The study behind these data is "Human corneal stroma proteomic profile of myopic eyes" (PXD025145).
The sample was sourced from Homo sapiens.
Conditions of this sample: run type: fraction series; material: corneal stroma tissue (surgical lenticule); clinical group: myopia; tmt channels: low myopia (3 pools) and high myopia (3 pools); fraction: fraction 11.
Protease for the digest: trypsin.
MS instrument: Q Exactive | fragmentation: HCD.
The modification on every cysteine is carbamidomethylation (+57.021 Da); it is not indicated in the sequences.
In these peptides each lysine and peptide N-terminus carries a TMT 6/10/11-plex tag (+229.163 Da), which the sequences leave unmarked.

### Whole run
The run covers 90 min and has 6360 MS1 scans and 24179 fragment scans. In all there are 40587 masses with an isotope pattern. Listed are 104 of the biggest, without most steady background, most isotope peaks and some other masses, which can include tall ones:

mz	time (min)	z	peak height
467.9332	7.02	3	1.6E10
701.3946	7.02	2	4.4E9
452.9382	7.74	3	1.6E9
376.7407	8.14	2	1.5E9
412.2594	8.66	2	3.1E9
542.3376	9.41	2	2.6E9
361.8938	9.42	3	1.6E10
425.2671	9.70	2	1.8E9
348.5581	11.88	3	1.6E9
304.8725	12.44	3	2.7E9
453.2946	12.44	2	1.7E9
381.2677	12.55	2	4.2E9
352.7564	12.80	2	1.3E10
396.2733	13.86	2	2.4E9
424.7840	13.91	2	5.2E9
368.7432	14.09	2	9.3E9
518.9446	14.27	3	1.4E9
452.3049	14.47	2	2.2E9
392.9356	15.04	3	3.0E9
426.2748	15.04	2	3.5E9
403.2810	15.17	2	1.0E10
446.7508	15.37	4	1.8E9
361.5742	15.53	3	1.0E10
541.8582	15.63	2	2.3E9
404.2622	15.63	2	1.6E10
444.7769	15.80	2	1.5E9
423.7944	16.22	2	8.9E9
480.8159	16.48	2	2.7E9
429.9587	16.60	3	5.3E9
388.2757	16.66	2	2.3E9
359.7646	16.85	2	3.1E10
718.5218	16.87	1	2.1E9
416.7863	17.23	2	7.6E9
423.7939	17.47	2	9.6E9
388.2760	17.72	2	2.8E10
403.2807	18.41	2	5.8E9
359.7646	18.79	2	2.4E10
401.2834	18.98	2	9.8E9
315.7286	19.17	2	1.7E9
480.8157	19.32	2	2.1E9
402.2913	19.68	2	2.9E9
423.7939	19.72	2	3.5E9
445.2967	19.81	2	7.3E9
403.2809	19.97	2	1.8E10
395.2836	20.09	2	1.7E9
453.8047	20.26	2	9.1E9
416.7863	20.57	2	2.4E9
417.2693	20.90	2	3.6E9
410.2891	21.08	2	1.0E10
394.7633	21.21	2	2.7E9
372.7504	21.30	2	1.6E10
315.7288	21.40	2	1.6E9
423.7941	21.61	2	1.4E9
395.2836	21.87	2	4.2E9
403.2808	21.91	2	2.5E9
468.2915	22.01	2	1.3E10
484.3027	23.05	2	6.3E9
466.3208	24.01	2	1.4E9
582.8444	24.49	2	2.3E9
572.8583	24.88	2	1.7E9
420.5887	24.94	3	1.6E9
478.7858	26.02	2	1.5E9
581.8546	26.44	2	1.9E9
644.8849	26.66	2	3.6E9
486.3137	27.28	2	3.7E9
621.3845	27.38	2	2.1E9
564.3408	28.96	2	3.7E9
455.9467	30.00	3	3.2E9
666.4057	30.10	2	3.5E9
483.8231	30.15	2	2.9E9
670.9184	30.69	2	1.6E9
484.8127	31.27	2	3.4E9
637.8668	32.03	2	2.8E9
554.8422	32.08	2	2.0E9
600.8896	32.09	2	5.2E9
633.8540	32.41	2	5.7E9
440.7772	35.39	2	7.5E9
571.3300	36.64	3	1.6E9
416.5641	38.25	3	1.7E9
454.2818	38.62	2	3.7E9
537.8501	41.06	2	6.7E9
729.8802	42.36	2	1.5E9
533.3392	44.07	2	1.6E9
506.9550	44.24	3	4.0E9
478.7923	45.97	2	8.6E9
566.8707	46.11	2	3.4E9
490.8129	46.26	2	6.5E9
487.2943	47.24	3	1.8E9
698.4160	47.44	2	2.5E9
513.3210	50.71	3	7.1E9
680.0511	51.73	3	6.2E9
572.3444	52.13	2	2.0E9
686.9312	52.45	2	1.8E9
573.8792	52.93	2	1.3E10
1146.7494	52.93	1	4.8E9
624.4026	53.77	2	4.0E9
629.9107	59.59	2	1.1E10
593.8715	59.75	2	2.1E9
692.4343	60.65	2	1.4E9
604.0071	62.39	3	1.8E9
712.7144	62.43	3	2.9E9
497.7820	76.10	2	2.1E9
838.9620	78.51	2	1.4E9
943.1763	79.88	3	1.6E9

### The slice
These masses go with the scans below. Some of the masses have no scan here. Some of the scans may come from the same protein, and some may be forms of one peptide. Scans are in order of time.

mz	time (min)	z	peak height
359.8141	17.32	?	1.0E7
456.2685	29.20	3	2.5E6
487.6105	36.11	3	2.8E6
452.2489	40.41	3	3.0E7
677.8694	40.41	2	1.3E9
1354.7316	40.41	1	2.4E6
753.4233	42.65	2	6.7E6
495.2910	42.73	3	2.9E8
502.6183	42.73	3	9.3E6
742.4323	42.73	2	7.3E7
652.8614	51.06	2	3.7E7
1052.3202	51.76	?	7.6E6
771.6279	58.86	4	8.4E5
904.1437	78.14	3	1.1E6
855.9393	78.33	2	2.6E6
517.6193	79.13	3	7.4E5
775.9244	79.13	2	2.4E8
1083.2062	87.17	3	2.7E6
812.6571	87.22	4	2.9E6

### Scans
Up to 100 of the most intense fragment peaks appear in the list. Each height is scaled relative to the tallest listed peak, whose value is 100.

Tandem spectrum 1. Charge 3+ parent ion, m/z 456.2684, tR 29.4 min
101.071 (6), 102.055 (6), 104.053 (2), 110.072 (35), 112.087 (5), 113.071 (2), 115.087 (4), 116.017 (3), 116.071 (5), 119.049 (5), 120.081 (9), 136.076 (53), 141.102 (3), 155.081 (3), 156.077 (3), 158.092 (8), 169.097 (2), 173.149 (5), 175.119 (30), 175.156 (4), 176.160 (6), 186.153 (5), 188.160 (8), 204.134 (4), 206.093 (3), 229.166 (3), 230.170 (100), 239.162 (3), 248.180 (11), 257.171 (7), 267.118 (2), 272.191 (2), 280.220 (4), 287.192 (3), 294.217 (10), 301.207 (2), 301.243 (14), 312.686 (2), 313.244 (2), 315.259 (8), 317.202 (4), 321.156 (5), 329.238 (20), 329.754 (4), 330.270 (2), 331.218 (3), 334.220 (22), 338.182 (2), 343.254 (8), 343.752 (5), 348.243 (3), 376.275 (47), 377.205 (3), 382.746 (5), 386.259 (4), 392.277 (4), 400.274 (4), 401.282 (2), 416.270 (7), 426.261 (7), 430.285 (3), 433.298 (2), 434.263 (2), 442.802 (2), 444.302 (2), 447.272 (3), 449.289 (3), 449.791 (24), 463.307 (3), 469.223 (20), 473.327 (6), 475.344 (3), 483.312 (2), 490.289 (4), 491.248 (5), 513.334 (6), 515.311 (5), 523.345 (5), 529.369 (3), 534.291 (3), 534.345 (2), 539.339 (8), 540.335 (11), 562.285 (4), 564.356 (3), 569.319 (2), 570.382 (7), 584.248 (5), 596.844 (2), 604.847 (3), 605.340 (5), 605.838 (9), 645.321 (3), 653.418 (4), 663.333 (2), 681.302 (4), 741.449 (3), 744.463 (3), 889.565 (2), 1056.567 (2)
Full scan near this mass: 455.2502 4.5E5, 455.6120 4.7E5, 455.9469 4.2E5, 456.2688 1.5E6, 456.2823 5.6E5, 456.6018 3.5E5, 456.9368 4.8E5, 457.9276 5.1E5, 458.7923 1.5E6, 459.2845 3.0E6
Peak annotations: y1+ +R = 175.119, y2+ +Y = 338.182, y3+ +M = 469.223, y4+ +N[Deamidated] = 584.248, y5+ +P = 681.302, b1+ +V = 329.238, b2++ +K = 343.752, b3++ +P = 392.277, b4++ +N[Deamidated] = 449.791, b5++ +M = 515.311, b6++ +Y = 596.844, y1-NH3+ = 158.092, y2-NH3+ = 321.156, a1+ = 301.243, immonium M = 104.053, immonium R-NH3 = 112.087, immonium Y = 136.076, intact tag = 230.170
Top candidate: VKPN[Deamidated]MYR, very high
From: MAM domain-containing protein 2 (MAMDC2, Q7Z304)

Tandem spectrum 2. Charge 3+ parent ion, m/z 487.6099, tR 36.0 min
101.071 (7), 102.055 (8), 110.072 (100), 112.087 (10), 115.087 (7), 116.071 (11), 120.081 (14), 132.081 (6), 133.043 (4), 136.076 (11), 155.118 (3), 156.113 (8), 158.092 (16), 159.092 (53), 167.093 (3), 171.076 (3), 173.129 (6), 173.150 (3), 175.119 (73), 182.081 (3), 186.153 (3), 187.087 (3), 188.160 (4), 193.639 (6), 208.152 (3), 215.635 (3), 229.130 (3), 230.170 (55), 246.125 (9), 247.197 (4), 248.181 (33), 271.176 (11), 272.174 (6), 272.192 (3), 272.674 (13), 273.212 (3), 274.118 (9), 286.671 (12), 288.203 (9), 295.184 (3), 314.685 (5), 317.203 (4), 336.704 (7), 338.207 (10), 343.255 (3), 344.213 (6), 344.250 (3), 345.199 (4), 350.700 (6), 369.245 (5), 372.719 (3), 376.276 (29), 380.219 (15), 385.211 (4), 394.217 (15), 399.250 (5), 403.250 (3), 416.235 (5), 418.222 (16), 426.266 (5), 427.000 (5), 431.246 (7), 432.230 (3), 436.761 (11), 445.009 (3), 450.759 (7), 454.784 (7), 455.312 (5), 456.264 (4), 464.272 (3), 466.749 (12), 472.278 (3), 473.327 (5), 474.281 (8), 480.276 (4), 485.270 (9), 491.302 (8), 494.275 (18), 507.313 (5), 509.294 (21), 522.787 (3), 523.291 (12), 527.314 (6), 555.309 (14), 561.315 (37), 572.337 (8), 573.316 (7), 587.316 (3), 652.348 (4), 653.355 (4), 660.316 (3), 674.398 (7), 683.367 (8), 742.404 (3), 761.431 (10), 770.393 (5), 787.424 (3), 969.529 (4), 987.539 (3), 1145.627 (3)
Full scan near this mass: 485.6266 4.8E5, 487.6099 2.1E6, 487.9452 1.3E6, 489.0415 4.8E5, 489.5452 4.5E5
Peak annotations: y1+ +R = 175.119, y2+ +L = 288.203, y3+ +W = 474.281, y4+ +S = 561.315, y5+ +I = 674.398, y6+ +S = 761.431, b1++ +R = 193.639, b3+ +GE = 572.337, b3++ = 286.671, b4++ +Q = 350.700, b5+ +S = 787.424, b5++ = 394.217, b6++ +I = 450.759, b7+ +S = 987.539, b7++ = 494.275, b8++ +W = 587.316, y1-NH3+ = 158.092, y2-NH3+ = 271.176, y3-NH3++ = 229.130, b2-NH3+ = 426.266, b3-NH3+ = 555.309, b4-NH3+ = 683.367, b5-NH3+ = 770.393, b5-H2O++ = 385.211, b7-H2O+ = 969.529, b7-H2O++ = 485.270, immonium Q = 101.071, immonium E = 102.055, immonium R-NH3 = 112.087, immonium W = 159.092, intact tag = 230.170
Top candidate: RGEQSISWLR, very high
From: MAM domain-containing protein 2 (MAMDC2, Q7Z304)

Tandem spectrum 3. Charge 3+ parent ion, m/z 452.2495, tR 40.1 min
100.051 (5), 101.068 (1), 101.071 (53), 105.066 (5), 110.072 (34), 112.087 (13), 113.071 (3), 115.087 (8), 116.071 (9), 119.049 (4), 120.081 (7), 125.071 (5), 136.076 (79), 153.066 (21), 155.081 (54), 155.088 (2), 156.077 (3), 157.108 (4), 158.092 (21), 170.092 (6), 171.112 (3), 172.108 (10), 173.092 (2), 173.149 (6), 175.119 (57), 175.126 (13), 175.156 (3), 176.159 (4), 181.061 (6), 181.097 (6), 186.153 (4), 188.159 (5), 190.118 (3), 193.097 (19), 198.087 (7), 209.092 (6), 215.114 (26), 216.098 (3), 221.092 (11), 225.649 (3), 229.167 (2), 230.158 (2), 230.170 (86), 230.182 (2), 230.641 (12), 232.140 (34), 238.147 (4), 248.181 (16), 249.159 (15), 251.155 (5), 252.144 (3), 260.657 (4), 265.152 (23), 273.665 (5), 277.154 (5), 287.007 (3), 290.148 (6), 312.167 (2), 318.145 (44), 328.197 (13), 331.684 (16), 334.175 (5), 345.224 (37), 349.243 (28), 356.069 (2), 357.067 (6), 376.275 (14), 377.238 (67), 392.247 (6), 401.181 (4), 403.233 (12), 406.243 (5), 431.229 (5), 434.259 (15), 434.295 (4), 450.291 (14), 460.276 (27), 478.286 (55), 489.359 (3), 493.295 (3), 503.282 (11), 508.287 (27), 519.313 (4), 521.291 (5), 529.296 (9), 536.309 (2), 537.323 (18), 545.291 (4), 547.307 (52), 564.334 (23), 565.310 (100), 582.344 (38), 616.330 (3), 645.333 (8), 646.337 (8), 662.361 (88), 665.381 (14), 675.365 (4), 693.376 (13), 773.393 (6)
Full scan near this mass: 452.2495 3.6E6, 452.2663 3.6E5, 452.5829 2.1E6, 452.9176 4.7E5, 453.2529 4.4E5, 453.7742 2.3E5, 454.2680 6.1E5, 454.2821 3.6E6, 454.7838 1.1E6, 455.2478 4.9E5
Peak annotations: y1+ +R = 175.119, y2+ +G = 232.140, y3+ +I = 345.224, y4+ +Y = 508.287, y6+ +PG = 662.361, y6++ = 331.684, b1+ +F = 377.238, b2+ +T = 478.286, b4+ +SQ = 693.376, y1-H2O+ = 157.108, y1-NH3+ = 158.092, y2-NH3+ = 215.114, y3-NH3+ = 328.197, y6-NH3+ = 645.333, b2-H2O+ = 460.276, b3-H2O+ = 547.307, b4-H2O+ = 675.365, a1+ = 349.243, a2+ = 450.291, a3+ = 537.323, a4+ = 665.381, int PG = 155.081, int IG = 171.112, int GY-CO = 193.097, int SQ-H2O = 198.087, int SQ = 216.098, int GY = 221.092, int YI-CO = 249.159, int YI = 277.154, int PGY = 318.145, int GYI = 334.175, int PGYI = 431.229, immonium Q = 101.071, immonium R-NH3 = 112.087, immonium F = 120.081, immonium Y = 136.076, intact tag = 230.170
Top candidate: FTSQPGYIGR, very high
From: MAM domain-containing protein 2 (MAMDC2, Q7Z304)

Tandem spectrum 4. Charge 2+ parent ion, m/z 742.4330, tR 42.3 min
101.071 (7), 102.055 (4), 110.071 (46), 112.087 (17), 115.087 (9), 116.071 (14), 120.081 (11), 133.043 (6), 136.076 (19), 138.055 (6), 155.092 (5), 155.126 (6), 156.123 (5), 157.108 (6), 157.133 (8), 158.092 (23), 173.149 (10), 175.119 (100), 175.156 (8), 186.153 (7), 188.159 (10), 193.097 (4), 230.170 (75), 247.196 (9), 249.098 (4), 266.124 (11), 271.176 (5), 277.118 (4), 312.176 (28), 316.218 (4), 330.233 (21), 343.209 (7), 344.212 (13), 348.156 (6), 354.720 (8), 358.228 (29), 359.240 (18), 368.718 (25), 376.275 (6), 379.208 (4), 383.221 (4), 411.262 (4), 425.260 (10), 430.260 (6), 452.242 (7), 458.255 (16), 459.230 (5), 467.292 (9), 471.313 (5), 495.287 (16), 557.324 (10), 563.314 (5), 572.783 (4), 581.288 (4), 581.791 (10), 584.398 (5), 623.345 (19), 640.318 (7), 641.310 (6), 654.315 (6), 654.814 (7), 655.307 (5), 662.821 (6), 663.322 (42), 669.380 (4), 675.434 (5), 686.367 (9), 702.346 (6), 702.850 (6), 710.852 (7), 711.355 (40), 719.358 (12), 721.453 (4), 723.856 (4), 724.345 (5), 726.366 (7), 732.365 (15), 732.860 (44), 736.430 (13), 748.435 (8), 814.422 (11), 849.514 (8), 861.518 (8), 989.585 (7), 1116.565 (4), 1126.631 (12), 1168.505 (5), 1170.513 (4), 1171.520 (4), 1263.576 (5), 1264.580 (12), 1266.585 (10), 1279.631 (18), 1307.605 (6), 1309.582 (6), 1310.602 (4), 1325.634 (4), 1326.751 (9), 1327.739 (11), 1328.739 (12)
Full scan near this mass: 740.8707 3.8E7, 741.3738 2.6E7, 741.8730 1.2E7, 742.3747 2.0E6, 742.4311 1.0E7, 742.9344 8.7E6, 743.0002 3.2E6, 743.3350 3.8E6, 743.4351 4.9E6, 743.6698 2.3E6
Peak annotations: y1+ +R = 175.119, y3+ +AI = 359.240, y6+ +IFE = 748.435, y7+ +I = 861.518, y8+ +Q = 989.585, y9+ +H = 1126.631, b1+ +Q = 358.228, b2+ +H = 495.287, b3+ +Q = 623.345, b4+ +I = 736.430, b5+ +I = 849.514, b5++ = 425.260, b7++ +FE = 563.314, y1-H2O+ = 157.108, y1-NH3+ = 158.092, y2-NH3+ = 271.176, a1+ = 330.233, a2+ = 467.292, int FEA = 348.156, int HQI = 379.208, immonium Q = 101.071, immonium E = 102.055, immonium H = 110.071, immonium R-NH3 = 112.087, immonium F = 120.081, intact tag = 230.170
Top candidate: QHQIIFEAIR, very high
From: MAM domain-containing protein 2 (MAMDC2, Q7Z304)

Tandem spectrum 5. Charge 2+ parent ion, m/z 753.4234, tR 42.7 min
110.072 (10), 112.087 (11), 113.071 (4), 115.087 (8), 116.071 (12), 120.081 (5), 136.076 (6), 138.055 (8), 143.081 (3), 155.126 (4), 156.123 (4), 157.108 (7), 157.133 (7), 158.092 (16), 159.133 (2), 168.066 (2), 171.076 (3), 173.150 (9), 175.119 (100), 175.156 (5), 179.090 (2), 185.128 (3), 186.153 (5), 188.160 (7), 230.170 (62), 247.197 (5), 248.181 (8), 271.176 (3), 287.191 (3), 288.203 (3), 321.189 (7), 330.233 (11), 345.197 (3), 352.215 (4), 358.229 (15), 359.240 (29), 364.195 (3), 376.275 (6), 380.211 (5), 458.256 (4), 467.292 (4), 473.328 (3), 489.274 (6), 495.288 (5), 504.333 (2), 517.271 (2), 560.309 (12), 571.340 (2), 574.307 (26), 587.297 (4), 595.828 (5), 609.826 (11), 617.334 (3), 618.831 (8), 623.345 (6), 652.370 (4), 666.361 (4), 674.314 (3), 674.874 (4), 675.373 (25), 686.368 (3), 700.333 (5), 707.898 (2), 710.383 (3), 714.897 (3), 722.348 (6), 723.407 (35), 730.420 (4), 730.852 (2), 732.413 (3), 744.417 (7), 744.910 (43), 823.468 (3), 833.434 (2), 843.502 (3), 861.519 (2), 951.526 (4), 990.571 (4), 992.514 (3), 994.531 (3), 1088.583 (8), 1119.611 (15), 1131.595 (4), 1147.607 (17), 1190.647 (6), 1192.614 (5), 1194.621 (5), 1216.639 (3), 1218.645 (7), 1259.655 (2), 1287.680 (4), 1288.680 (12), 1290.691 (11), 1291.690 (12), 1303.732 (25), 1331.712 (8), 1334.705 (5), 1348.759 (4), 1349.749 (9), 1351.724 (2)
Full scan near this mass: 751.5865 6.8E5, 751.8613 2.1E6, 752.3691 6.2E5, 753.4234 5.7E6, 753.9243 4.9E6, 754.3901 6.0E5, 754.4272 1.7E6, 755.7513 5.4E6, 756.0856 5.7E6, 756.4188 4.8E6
Compared with scan 4, the neutral mass is about 21.98 Da heavier. Shared peaks include that scan's b1+, b2+, b3+, y1+ and y3+. Shifted by that mass, divided by the ion's charge: scan 4's b7++ to 574.307.
Peak annotations: y1+ +R = 175.119, y2+ +I = 288.203, y3+ +A = 359.240, b1+ +Q = 358.229, b2+ +H = 495.288, b3+ +Q = 623.345, b7+ = 1147.607, b7++ = 574.307, b8+ +A = 1218.645, b8++ = 609.826, b9++ +I = 666.361, y1-H2O+ = 157.108, y1-NH3+ = 158.092, y2-NH3+ = 271.176, y8-NH3+ = 994.531, y9-NH3+ = 1131.595, a1+ = 330.233, a2+ = 467.292, a7+ = 1119.611, a8+ = 1190.647, parent-H2O++ = 744.417, parent-NH3++ = 744.910, immonium H = 110.072, immonium R-NH3 = 112.087, immonium F = 120.081, intact tag = 230.170
Top candidate: QHQIIFEAIR and a sodium ion in place of a proton (+21.982 Da), position not fixed by the fragments, high
From: MAM domain-containing protein 2 (MAMDC2, Q7Z304)

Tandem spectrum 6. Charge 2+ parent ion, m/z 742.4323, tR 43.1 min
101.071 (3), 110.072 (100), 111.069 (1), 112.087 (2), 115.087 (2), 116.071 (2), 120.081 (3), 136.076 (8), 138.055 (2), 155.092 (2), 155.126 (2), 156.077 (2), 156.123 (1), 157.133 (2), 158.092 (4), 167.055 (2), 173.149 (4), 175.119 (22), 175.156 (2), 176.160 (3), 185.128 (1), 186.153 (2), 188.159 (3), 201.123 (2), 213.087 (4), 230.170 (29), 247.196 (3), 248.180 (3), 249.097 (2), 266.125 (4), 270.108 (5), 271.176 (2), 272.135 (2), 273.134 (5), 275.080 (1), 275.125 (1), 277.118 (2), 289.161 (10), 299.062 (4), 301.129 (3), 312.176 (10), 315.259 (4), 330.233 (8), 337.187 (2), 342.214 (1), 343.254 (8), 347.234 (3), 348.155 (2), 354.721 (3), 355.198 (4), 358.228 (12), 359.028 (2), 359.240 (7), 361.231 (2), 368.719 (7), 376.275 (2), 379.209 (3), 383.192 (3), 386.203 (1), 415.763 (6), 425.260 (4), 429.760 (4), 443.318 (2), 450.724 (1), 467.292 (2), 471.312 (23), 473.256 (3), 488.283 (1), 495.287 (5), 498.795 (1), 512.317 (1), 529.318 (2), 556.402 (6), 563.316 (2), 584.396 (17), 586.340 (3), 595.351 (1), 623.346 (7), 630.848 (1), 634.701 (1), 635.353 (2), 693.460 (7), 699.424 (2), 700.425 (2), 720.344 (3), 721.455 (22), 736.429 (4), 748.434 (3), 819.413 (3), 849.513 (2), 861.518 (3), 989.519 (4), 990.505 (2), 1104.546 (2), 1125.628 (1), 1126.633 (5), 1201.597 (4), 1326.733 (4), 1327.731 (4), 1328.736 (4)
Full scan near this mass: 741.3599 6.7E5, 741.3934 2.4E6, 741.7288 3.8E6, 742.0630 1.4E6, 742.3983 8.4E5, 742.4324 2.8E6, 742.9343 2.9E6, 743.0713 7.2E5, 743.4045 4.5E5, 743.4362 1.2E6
The same precursor as scan 4. The peaks in common include that scan's b5+, b5++, b7++, y1+, y3+, y6+, y7+ and y9+.
Peak annotations: y1+ +R = 175.119, y3+ +AI = 359.240, y4+ +E = 488.283, y5+ +F = 635.353, y6+ +I = 748.434, y7+ +I = 861.518, y9+ +HQ = 1126.633, b1+ +Q = 358.228, b2+ +H = 495.287, b3+ +Q = 623.346, b4+ +I = 736.429, b5+ +I = 849.513, b5++ = 425.260, b6++ +F = 498.795, b7+ +E = 1125.628, b7++ = 563.316, y1-NH3+ = 158.092, y2-NH3+ = 271.176, y3-NH3+ = 342.214, a1+ = 330.233, a2+ = 467.292, a3+ = 595.351, int FEA = 348.155, int HQI = 379.209, immonium Q = 101.071, immonium H = 110.072, immonium R-NH3 = 112.087, immonium F = 120.081, intact tag = 230.170
Top candidate: QHQIIFEAIR, very high
From: MAM domain-containing protein 2 (MAMDC2, Q7Z304)

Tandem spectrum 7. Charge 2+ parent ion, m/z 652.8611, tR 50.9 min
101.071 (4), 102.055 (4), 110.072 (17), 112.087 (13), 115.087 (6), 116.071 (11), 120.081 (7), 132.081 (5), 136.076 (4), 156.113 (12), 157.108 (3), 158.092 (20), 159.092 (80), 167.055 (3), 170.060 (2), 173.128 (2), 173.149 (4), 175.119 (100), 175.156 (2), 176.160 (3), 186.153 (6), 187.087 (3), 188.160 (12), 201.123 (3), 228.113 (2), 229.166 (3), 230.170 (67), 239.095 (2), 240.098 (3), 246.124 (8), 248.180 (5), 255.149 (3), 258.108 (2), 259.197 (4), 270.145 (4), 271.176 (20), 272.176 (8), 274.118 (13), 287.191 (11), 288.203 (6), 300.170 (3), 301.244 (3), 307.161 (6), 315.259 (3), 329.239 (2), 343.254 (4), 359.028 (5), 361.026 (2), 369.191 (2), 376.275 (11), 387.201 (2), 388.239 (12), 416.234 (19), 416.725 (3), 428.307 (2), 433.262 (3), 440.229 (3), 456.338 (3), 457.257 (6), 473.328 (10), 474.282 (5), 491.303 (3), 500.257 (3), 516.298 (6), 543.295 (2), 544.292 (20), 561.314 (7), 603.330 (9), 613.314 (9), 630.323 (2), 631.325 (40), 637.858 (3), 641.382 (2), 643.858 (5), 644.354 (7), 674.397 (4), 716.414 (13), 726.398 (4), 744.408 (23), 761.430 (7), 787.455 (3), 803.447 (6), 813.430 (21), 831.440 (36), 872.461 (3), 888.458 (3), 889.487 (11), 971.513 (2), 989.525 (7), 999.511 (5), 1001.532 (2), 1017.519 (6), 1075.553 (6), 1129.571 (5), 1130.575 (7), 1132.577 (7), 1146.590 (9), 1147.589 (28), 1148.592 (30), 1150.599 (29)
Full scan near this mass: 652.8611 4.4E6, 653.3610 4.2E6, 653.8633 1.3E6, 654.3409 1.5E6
Compared with scan 2, the neutral mass is about 156.10 Da lighter. Shared peaks include that scan's y1+, y2+, y3+, y4+, y5+ and y6+. Moved by the same mass: that scan's b3+ to 416.234 (b2+ here), b5+ to 631.325 (b4+ here), b7+ to 831.440 (b6+ here).
Peak annotations: y1+ +R = 175.119, y2+ +L = 288.203, y3+ +W = 474.282, y4+ +S = 561.314, y5+ +I = 674.397, y6+ +S = 761.430, y7+ +Q = 889.487, b1+ +G = 287.191, b2+ +E = 416.234, b3+ +Q = 544.292, b4+ +S = 631.325, b5+ +I = 744.408, b6+ +S = 831.440, b7+ +W = 1017.519, y1-H2O+ = 157.108, y1-NH3+ = 158.092, y2-NH3+ = 271.176, y3-NH3+ = 457.257, y7-NH3+ = 872.461, b4-H2O+ = 613.314, b5-H2O+ = 726.398, b6-H2O+ = 813.430, b7-H2O+ = 999.511, a1+ = 259.197, a2+ = 388.239, a3+ = 516.298, a4+ = 603.330, a5+ = 716.414, a6+ = 803.447, a7+ = 989.525, parent-H2O++ = 643.858, parent-NH3++ = 644.354, int SI-CO = 173.128, int SI = 201.123, int EQ-H2O = 240.098, int SW-CO = 246.124, int EQ = 258.108, int WL-CO = 272.176, int SW = 274.118, int WL = 300.170, int ISW-H2O = 369.191, int ISW = 387.201, immonium Q = 101.071, immonium E = 102.055, immonium R-NH3 = 112.087, immonium W = 159.092, intact tag = 230.170
Top candidate: GEQSISWLR, very high
From: MAM domain-containing protein 2 (MAMDC2, Q7Z304)

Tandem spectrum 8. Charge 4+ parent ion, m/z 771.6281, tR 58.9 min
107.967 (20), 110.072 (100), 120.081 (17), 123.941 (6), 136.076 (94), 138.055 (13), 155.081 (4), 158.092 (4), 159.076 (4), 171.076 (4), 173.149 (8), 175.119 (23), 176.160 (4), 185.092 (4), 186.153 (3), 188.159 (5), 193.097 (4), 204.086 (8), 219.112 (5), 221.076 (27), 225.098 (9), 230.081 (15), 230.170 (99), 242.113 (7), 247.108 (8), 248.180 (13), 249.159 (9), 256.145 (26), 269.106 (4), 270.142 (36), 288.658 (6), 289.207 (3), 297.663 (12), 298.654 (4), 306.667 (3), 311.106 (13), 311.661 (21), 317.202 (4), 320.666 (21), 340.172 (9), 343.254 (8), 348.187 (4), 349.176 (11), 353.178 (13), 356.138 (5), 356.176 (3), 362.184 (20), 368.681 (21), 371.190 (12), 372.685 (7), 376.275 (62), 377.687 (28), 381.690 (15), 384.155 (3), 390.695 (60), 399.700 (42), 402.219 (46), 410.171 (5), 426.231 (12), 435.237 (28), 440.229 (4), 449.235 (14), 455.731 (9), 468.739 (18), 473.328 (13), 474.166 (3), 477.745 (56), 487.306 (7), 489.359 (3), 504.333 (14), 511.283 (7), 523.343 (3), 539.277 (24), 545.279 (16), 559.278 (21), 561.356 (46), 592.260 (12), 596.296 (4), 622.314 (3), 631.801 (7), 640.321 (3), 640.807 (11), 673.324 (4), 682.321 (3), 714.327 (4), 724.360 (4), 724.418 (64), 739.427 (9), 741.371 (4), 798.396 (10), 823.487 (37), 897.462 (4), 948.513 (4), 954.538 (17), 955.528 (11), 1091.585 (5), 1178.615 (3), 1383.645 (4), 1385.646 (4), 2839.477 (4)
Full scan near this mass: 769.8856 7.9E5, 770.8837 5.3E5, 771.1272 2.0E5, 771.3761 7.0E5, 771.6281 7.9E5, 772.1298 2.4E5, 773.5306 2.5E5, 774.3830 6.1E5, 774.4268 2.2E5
Peak annotations: y1+ +K = 376.275, y2+ +Q = 504.333, y3+ +G = 561.356, y4+ +Y = 724.418, y5+ +V = 823.487, y7+ +HM = 1091.585, y8+ +S = 1178.615, b2+ +GD = 402.219, b3+ +H = 539.277, b3++ = 270.142, b4+ +T = 640.321, b4++ = 320.666, b5+ +T = 741.371, b5++ = 371.190, b6+ +G = 798.396, b6++ = 399.700, b7+ +V = 897.462, b7++ = 449.235, b8++ +G = 477.745, b9++ +Y = 559.278, b10++ +Y = 640.807, b11++ +M[Oxidation] = 714.327, y2-NH3+ = 487.306, b4-H2O+ = 622.314, b4-H2O++ = 311.661, b5-H2O++ = 362.184, b6-H2O++ = 390.695, b7-H2O++ = 440.229, b8-H2O++ = 468.739, b10-H2O++ = 631.801, a3+ = 511.283, int TG = 159.076, int SH = 225.098, int HM = 269.106, int YM[Oxidation] = 311.106, int SHM = 356.138, int GYY = 384.155, int YYM[Oxidation] = 474.166, immonium H = 110.072, immonium Y = 136.076, intact tag = 230.170
Top candidate: GDHTTGVGYYM[Oxidation]YIEASHMVYGQK as its M+2 isotope, very high
From: MAM domain-containing protein 2 (MAMDC2, Q7Z304)

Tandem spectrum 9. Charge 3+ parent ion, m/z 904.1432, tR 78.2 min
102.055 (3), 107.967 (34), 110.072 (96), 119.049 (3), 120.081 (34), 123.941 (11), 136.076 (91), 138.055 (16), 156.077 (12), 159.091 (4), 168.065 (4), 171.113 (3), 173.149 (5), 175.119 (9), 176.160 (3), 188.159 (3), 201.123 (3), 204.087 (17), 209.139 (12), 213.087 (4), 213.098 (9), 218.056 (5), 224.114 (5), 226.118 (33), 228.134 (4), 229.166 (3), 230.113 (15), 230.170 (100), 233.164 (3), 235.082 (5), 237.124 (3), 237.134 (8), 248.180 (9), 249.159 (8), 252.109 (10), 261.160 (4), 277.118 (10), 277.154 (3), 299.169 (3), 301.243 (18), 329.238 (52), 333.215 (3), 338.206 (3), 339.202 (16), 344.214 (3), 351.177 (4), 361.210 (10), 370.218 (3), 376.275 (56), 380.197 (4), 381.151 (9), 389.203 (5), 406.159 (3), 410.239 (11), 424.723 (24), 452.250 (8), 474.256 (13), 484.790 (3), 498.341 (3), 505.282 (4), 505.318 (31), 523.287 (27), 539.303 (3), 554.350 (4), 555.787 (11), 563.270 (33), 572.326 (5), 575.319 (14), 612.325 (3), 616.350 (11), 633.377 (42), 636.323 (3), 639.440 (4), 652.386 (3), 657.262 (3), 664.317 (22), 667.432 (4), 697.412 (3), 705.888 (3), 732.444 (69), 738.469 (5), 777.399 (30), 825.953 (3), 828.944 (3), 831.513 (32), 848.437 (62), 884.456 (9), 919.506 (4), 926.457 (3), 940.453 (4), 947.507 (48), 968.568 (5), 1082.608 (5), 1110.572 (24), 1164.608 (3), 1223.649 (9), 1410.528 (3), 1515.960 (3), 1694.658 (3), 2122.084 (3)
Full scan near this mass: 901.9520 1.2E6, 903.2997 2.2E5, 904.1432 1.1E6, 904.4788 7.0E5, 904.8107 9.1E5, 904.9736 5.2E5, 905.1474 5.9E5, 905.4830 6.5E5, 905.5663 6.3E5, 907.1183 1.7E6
Peak annotations: y1+ +K = 376.275, y2+ +E = 505.318, y3+ +Q = 633.377, y4+ +V = 732.444, y5+ +V = 831.513, y6+ +H = 968.568, y6++ = 484.790, y7+ +N = 1082.608, b1+ +M = 361.210, b3+ +SD = 563.270, b4+ +T = 664.317, b5+ +L = 777.399, b6+ +A = 848.437, b7+ +V = 947.507, b8+ +Y = 1110.572, b9+ +I = 1223.649, b14++ = 940.453, y3-NH3+ = 616.350, a1+ = 333.215, a4+ = 636.323, a7+ = 919.506, int AV = 171.113, int HV-CO = 209.139, int NH-CO = 224.114, int VQ = 228.134, int IF-CO = 233.164, int HV = 237.134, int YI-CO = 249.159, int NH = 252.109, int IF = 261.160, int FE = 277.118, int YI = 277.154, int NHV = 351.177, int ENH = 381.151, int FEE = 406.159, int VYIF = 523.287, immonium E = 102.055, immonium H = 110.072, immonium F = 120.081, immonium Y = 136.076, intact tag = 230.170
Top candidate: MSDTLAVYIFEENHVVQEK, very high
From: MAM domain-containing protein 2 (MAMDC2, Q7Z304)

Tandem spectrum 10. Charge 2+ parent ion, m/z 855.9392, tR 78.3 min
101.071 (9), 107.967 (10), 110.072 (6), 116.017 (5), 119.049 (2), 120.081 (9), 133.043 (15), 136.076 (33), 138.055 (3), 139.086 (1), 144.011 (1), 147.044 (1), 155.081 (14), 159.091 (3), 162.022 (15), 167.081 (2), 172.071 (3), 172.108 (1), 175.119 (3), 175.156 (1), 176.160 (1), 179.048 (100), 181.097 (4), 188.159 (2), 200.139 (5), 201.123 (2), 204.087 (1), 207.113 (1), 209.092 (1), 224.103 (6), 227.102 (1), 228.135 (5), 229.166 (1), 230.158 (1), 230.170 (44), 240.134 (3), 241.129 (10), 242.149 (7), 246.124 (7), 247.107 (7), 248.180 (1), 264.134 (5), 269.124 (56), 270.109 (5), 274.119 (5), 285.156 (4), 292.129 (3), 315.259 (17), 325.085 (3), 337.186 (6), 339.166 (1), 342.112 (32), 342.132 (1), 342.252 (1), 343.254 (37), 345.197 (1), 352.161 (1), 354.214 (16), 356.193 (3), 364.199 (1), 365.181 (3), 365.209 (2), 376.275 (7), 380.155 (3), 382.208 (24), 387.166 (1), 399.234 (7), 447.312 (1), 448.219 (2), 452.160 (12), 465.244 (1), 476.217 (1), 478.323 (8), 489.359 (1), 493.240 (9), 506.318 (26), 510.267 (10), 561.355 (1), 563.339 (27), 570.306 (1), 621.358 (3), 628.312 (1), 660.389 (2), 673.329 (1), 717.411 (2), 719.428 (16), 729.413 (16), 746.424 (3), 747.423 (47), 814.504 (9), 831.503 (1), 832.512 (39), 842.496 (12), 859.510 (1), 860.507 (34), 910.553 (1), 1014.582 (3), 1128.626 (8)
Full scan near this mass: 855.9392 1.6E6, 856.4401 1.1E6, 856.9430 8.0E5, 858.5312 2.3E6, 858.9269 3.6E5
Peak annotations: y1+ +C = 179.048, y2+ +Y = 342.112, b1+ +L = 343.254, b2+ +Y = 506.318, b3+ +G = 563.339, b4+ +P = 660.389, b5+ +S = 747.423, b6+ +L = 860.507, b8+ +PG = 1014.582, b9+ +N = 1128.626, y3-H2O+ = 452.160, b5-H2O+ = 729.413, b6-H2O+ = 842.496, a1+ = 315.259, a2+ = 478.323, a5+ = 719.428, a6+ = 832.512, int GP = 155.081, int GN = 172.071, int NL-CO = 200.139, int SL = 201.123, int NL = 228.135, int LQ = 242.149, int QY-CO = 264.134, int PGN = 269.124, int GNL = 285.156, int QY = 292.129, int NLQ = 356.193, int LPGN = 382.208, int PGNLQ = 510.267, int PGNLQY = 673.329, immonium Q = 101.071, immonium C(cam) = 133.043, immonium Y = 136.076, intact tag = 230.170
Top candidate: LYGPSLPGNLQYC, very high
From: MAM domain-containing protein 2 (MAMDC2, Q7Z304)

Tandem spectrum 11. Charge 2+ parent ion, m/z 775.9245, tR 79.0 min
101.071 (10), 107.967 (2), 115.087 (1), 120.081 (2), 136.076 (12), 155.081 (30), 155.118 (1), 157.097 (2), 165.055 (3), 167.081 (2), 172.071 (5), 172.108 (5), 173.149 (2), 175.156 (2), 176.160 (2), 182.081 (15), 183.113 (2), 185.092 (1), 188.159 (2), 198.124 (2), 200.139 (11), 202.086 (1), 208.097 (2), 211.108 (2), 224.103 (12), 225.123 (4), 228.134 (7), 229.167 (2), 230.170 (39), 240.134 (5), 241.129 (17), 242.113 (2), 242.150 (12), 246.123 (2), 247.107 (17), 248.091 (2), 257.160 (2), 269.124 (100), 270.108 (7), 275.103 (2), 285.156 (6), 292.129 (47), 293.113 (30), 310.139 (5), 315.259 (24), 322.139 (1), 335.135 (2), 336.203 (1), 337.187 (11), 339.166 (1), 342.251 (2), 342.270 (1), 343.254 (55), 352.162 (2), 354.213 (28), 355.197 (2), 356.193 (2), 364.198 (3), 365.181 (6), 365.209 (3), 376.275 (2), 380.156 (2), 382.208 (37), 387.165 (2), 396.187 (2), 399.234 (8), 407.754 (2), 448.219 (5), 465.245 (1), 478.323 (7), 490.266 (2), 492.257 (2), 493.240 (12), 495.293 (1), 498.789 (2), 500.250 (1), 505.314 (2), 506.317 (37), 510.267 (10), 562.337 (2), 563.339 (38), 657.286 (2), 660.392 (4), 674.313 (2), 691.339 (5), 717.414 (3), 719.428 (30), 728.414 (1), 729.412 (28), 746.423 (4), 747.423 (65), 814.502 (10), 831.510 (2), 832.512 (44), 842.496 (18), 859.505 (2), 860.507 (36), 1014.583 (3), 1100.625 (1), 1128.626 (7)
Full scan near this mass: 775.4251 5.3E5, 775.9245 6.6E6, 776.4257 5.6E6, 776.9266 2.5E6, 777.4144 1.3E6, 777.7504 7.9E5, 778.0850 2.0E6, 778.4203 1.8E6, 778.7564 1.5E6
Relative to scan 10, the neutral mass is about 160.03 Da lighter. Recurring here: scan 10's b1+, b2+, b3+, b4+, b5+, b6+, b8+ and b9+. Moved by the same mass: that scan's y2+ to 182.081 (y1+ here).
Peak annotations: y1+ +Y = 182.081, y2+ +Q = 310.139, y6+ = 691.339, b1+ +L = 343.254, b2+ +Y = 506.317, b3+ +G = 563.339, b4+ +P = 660.392, b5+ +S = 747.423, b6+ +L = 860.507, b8+ +PG = 1014.583, b9+ +N = 1128.626, y2-H2O+ = 292.129, y2-NH3+ = 293.113, y6-NH3+ = 674.313, b5-H2O+ = 729.412, b6-H2O+ = 842.496, a1+ = 315.259, a2+ = 478.323, a5+ = 719.428, a6+ = 832.512, a9+ = 1100.625, int GPS-H2O = 224.103, int GPS = 242.113, int PGN = 269.124, int GNL = 285.156, int GPSL = 355.197, int NLQ = 356.193, int LPGN = 382.208, int PGNLQ = 510.267, immonium Q = 101.071, immonium Y = 136.076, intact tag = 230.170
Top candidate: LYGPSLPGNLQY, very high
From: MAM domain-containing protein 2 (MAMDC2, Q7Z304)

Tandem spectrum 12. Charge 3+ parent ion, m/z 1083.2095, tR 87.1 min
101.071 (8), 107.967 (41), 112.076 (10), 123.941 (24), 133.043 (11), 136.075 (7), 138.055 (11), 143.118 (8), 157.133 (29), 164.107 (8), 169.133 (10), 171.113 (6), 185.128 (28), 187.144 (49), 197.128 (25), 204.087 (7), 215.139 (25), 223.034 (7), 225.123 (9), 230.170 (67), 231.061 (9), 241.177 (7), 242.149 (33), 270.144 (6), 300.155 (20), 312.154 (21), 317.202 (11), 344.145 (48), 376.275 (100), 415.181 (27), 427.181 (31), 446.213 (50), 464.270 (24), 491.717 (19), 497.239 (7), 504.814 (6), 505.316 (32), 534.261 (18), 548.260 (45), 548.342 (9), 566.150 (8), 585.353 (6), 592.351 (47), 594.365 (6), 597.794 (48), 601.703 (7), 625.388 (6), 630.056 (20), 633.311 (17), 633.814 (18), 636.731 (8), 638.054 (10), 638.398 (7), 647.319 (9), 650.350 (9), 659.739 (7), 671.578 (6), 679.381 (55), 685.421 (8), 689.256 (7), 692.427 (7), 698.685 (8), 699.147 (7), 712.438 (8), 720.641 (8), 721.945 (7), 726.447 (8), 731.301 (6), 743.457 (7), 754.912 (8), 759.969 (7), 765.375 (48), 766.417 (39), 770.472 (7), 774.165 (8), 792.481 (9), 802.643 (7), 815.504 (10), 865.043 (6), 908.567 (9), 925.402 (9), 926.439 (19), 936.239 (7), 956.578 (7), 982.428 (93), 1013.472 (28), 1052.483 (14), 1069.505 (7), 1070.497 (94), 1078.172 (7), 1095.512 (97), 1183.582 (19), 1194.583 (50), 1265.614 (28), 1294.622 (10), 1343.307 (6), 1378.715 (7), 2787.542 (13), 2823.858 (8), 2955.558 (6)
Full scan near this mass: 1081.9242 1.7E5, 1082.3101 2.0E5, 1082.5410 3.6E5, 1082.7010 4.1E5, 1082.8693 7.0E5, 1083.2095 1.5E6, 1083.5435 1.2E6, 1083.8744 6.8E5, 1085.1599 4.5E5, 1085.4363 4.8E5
Peak annotations: y1+ +K = 376.275, y2+ +E = 505.316, y3+ +S = 592.351, y4+ +S = 679.381, y5+ +S = 766.417, y6+ +C = 926.439, y7+ +S = 1013.472, y8+ +G = 1070.497, y9+ +L = 1183.582, b1+ +S = 317.202, b2+ +F = 464.270, b3+ +W = 650.350, b4+ +D = 765.375, b5+ +C = 925.402, b6+ +G = 982.428, b7+ +L = 1095.512, b8+ +V = 1194.583, b9+ +A = 1265.614, b10+ +L = 1378.715, y8-H2O+ = 1052.483, y10-NH3+ = 1294.622, y10-H2O++ = 647.319, int GL-CO = 143.118, int AL-CO = 157.133, int GL = 171.113, int AL = 185.128, int IT-CO = 187.144, int IT-H2O = 197.128, int IT = 215.139, int DD = 231.061, int IQ = 242.149, int ALD = 300.155, int LDD = 344.145, int ALDD = 415.181, immonium Q = 101.071, immonium C(cam) = 133.043, intact tag = 230.170
Top candidate: SFWDCGLVALDDITIQLGSCSSSEK as its M+1 isotope, very high
From: MAM domain-containing protein 2 (MAMDC2, Q7Z304)

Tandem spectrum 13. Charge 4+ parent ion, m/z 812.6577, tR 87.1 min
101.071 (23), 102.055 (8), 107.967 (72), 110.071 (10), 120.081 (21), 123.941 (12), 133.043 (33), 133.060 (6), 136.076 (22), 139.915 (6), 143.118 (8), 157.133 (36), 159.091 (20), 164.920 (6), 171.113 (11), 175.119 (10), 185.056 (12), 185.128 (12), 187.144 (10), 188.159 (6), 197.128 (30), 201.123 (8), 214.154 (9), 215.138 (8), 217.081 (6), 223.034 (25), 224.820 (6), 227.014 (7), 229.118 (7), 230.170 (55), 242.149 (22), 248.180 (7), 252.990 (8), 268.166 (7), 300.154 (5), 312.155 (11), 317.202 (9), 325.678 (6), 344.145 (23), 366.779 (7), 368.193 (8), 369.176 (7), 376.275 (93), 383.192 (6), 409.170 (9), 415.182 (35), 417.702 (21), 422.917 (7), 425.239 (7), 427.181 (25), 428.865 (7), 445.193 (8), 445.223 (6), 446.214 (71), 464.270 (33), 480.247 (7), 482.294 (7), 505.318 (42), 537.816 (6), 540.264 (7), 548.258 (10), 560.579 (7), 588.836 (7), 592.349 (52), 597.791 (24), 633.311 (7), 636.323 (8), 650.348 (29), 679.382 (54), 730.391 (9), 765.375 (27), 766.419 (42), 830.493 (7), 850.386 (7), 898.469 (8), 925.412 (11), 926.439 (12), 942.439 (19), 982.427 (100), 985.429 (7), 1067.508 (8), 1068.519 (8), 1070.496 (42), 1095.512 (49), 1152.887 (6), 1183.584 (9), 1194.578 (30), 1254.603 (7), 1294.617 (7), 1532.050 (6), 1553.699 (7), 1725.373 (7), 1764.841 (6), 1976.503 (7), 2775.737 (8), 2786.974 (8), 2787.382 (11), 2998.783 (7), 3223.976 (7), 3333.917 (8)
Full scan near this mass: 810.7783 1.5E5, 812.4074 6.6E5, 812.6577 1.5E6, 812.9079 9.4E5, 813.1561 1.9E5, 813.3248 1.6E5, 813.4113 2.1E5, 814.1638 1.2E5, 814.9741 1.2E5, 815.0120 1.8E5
Peak annotations: y1+ +K = 376.275, y2+ +E = 505.318, y3+ +S = 592.349, y4+ +S = 679.382, y5+ +S = 766.419, y6+ +C = 926.439, y8+ +GS = 1070.496, y9+ +L = 1183.584, b1+ +S = 317.202, b2+ +F = 464.270, b3+ +W = 650.348, b4+ +D = 765.375, b5+ +C = 925.412, b6+ +G = 982.427, b7+ +L = 1095.512, b8+ +V = 1194.578, y10-NH3+ = 1294.617, int ALD = 300.154, int LDD = 344.145, int ALDD = 415.182, int DDIT = 445.193, immonium Q = 101.071, immonium E = 102.055, immonium F = 120.081, immonium C(cam) = 133.043, immonium W = 159.091, intact tag = 230.170
Top candidate: SFWDCGLVALDDITIQLGSCSSSEK as its M+1 isotope, very high
From: MAM domain-containing protein 2 (MAMDC2, Q7Z304)

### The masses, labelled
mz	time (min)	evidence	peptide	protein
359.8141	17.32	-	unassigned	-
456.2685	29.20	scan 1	VKPN[Deamidated]MYR	MAMDC2
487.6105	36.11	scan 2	RGEQSISWLR	MAMDC2
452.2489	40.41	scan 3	FTSQPGYIGR	MAMDC2
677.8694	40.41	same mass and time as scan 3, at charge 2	FTSQPGYIGR	MAMDC2
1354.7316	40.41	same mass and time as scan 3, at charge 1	FTSQPGYIGR	MAMDC2
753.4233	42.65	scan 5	QHQIIFEAIR plus a sodium ion in place of a proton (+21.982 Da), site not determined	MAMDC2
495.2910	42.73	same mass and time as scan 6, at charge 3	QHQIIFEAIR	MAMDC2
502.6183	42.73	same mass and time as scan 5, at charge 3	QHQIIFEAIR, carrying a sodium ion in place of a proton (+21.982 Da) at an undetermined site	MAMDC2
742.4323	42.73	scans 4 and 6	QHQIIFEAIR	MAMDC2
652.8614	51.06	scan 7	GEQSISWLR	MAMDC2
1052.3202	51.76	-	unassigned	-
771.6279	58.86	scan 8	GDHTTGVGYYM[Oxidation]YIEASHMVYGQK as its M+2 isotope	MAMDC2
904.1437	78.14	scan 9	MSDTLAVYIFEENHVVQEK	MAMDC2
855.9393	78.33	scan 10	LYGPSLPGNLQYC	MAMDC2
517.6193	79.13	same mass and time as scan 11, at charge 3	LYGPSLPGNLQY	MAMDC2
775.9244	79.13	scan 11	LYGPSLPGNLQY	MAMDC2
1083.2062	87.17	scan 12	SFWDCGLVALDDITIQLGSCSSSEK as its M+1 isotope	MAMDC2
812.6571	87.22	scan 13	SFWDCGLVALDDITIQLGSCSSSEK as its M+1 isotope	MAMDC2

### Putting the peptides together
- Scans 1, 2, 3, 4, 5, 6, 7, 8, 9, 10, 11, 12 and 13: 10 peptides of MAM domain-containing protein 2 (MAMDC2, Q7Z304). These scans cover residues 365-371, 389-411, 424-442, 477-501, 544-566, 616-625 and 635-644 of its 686 residues.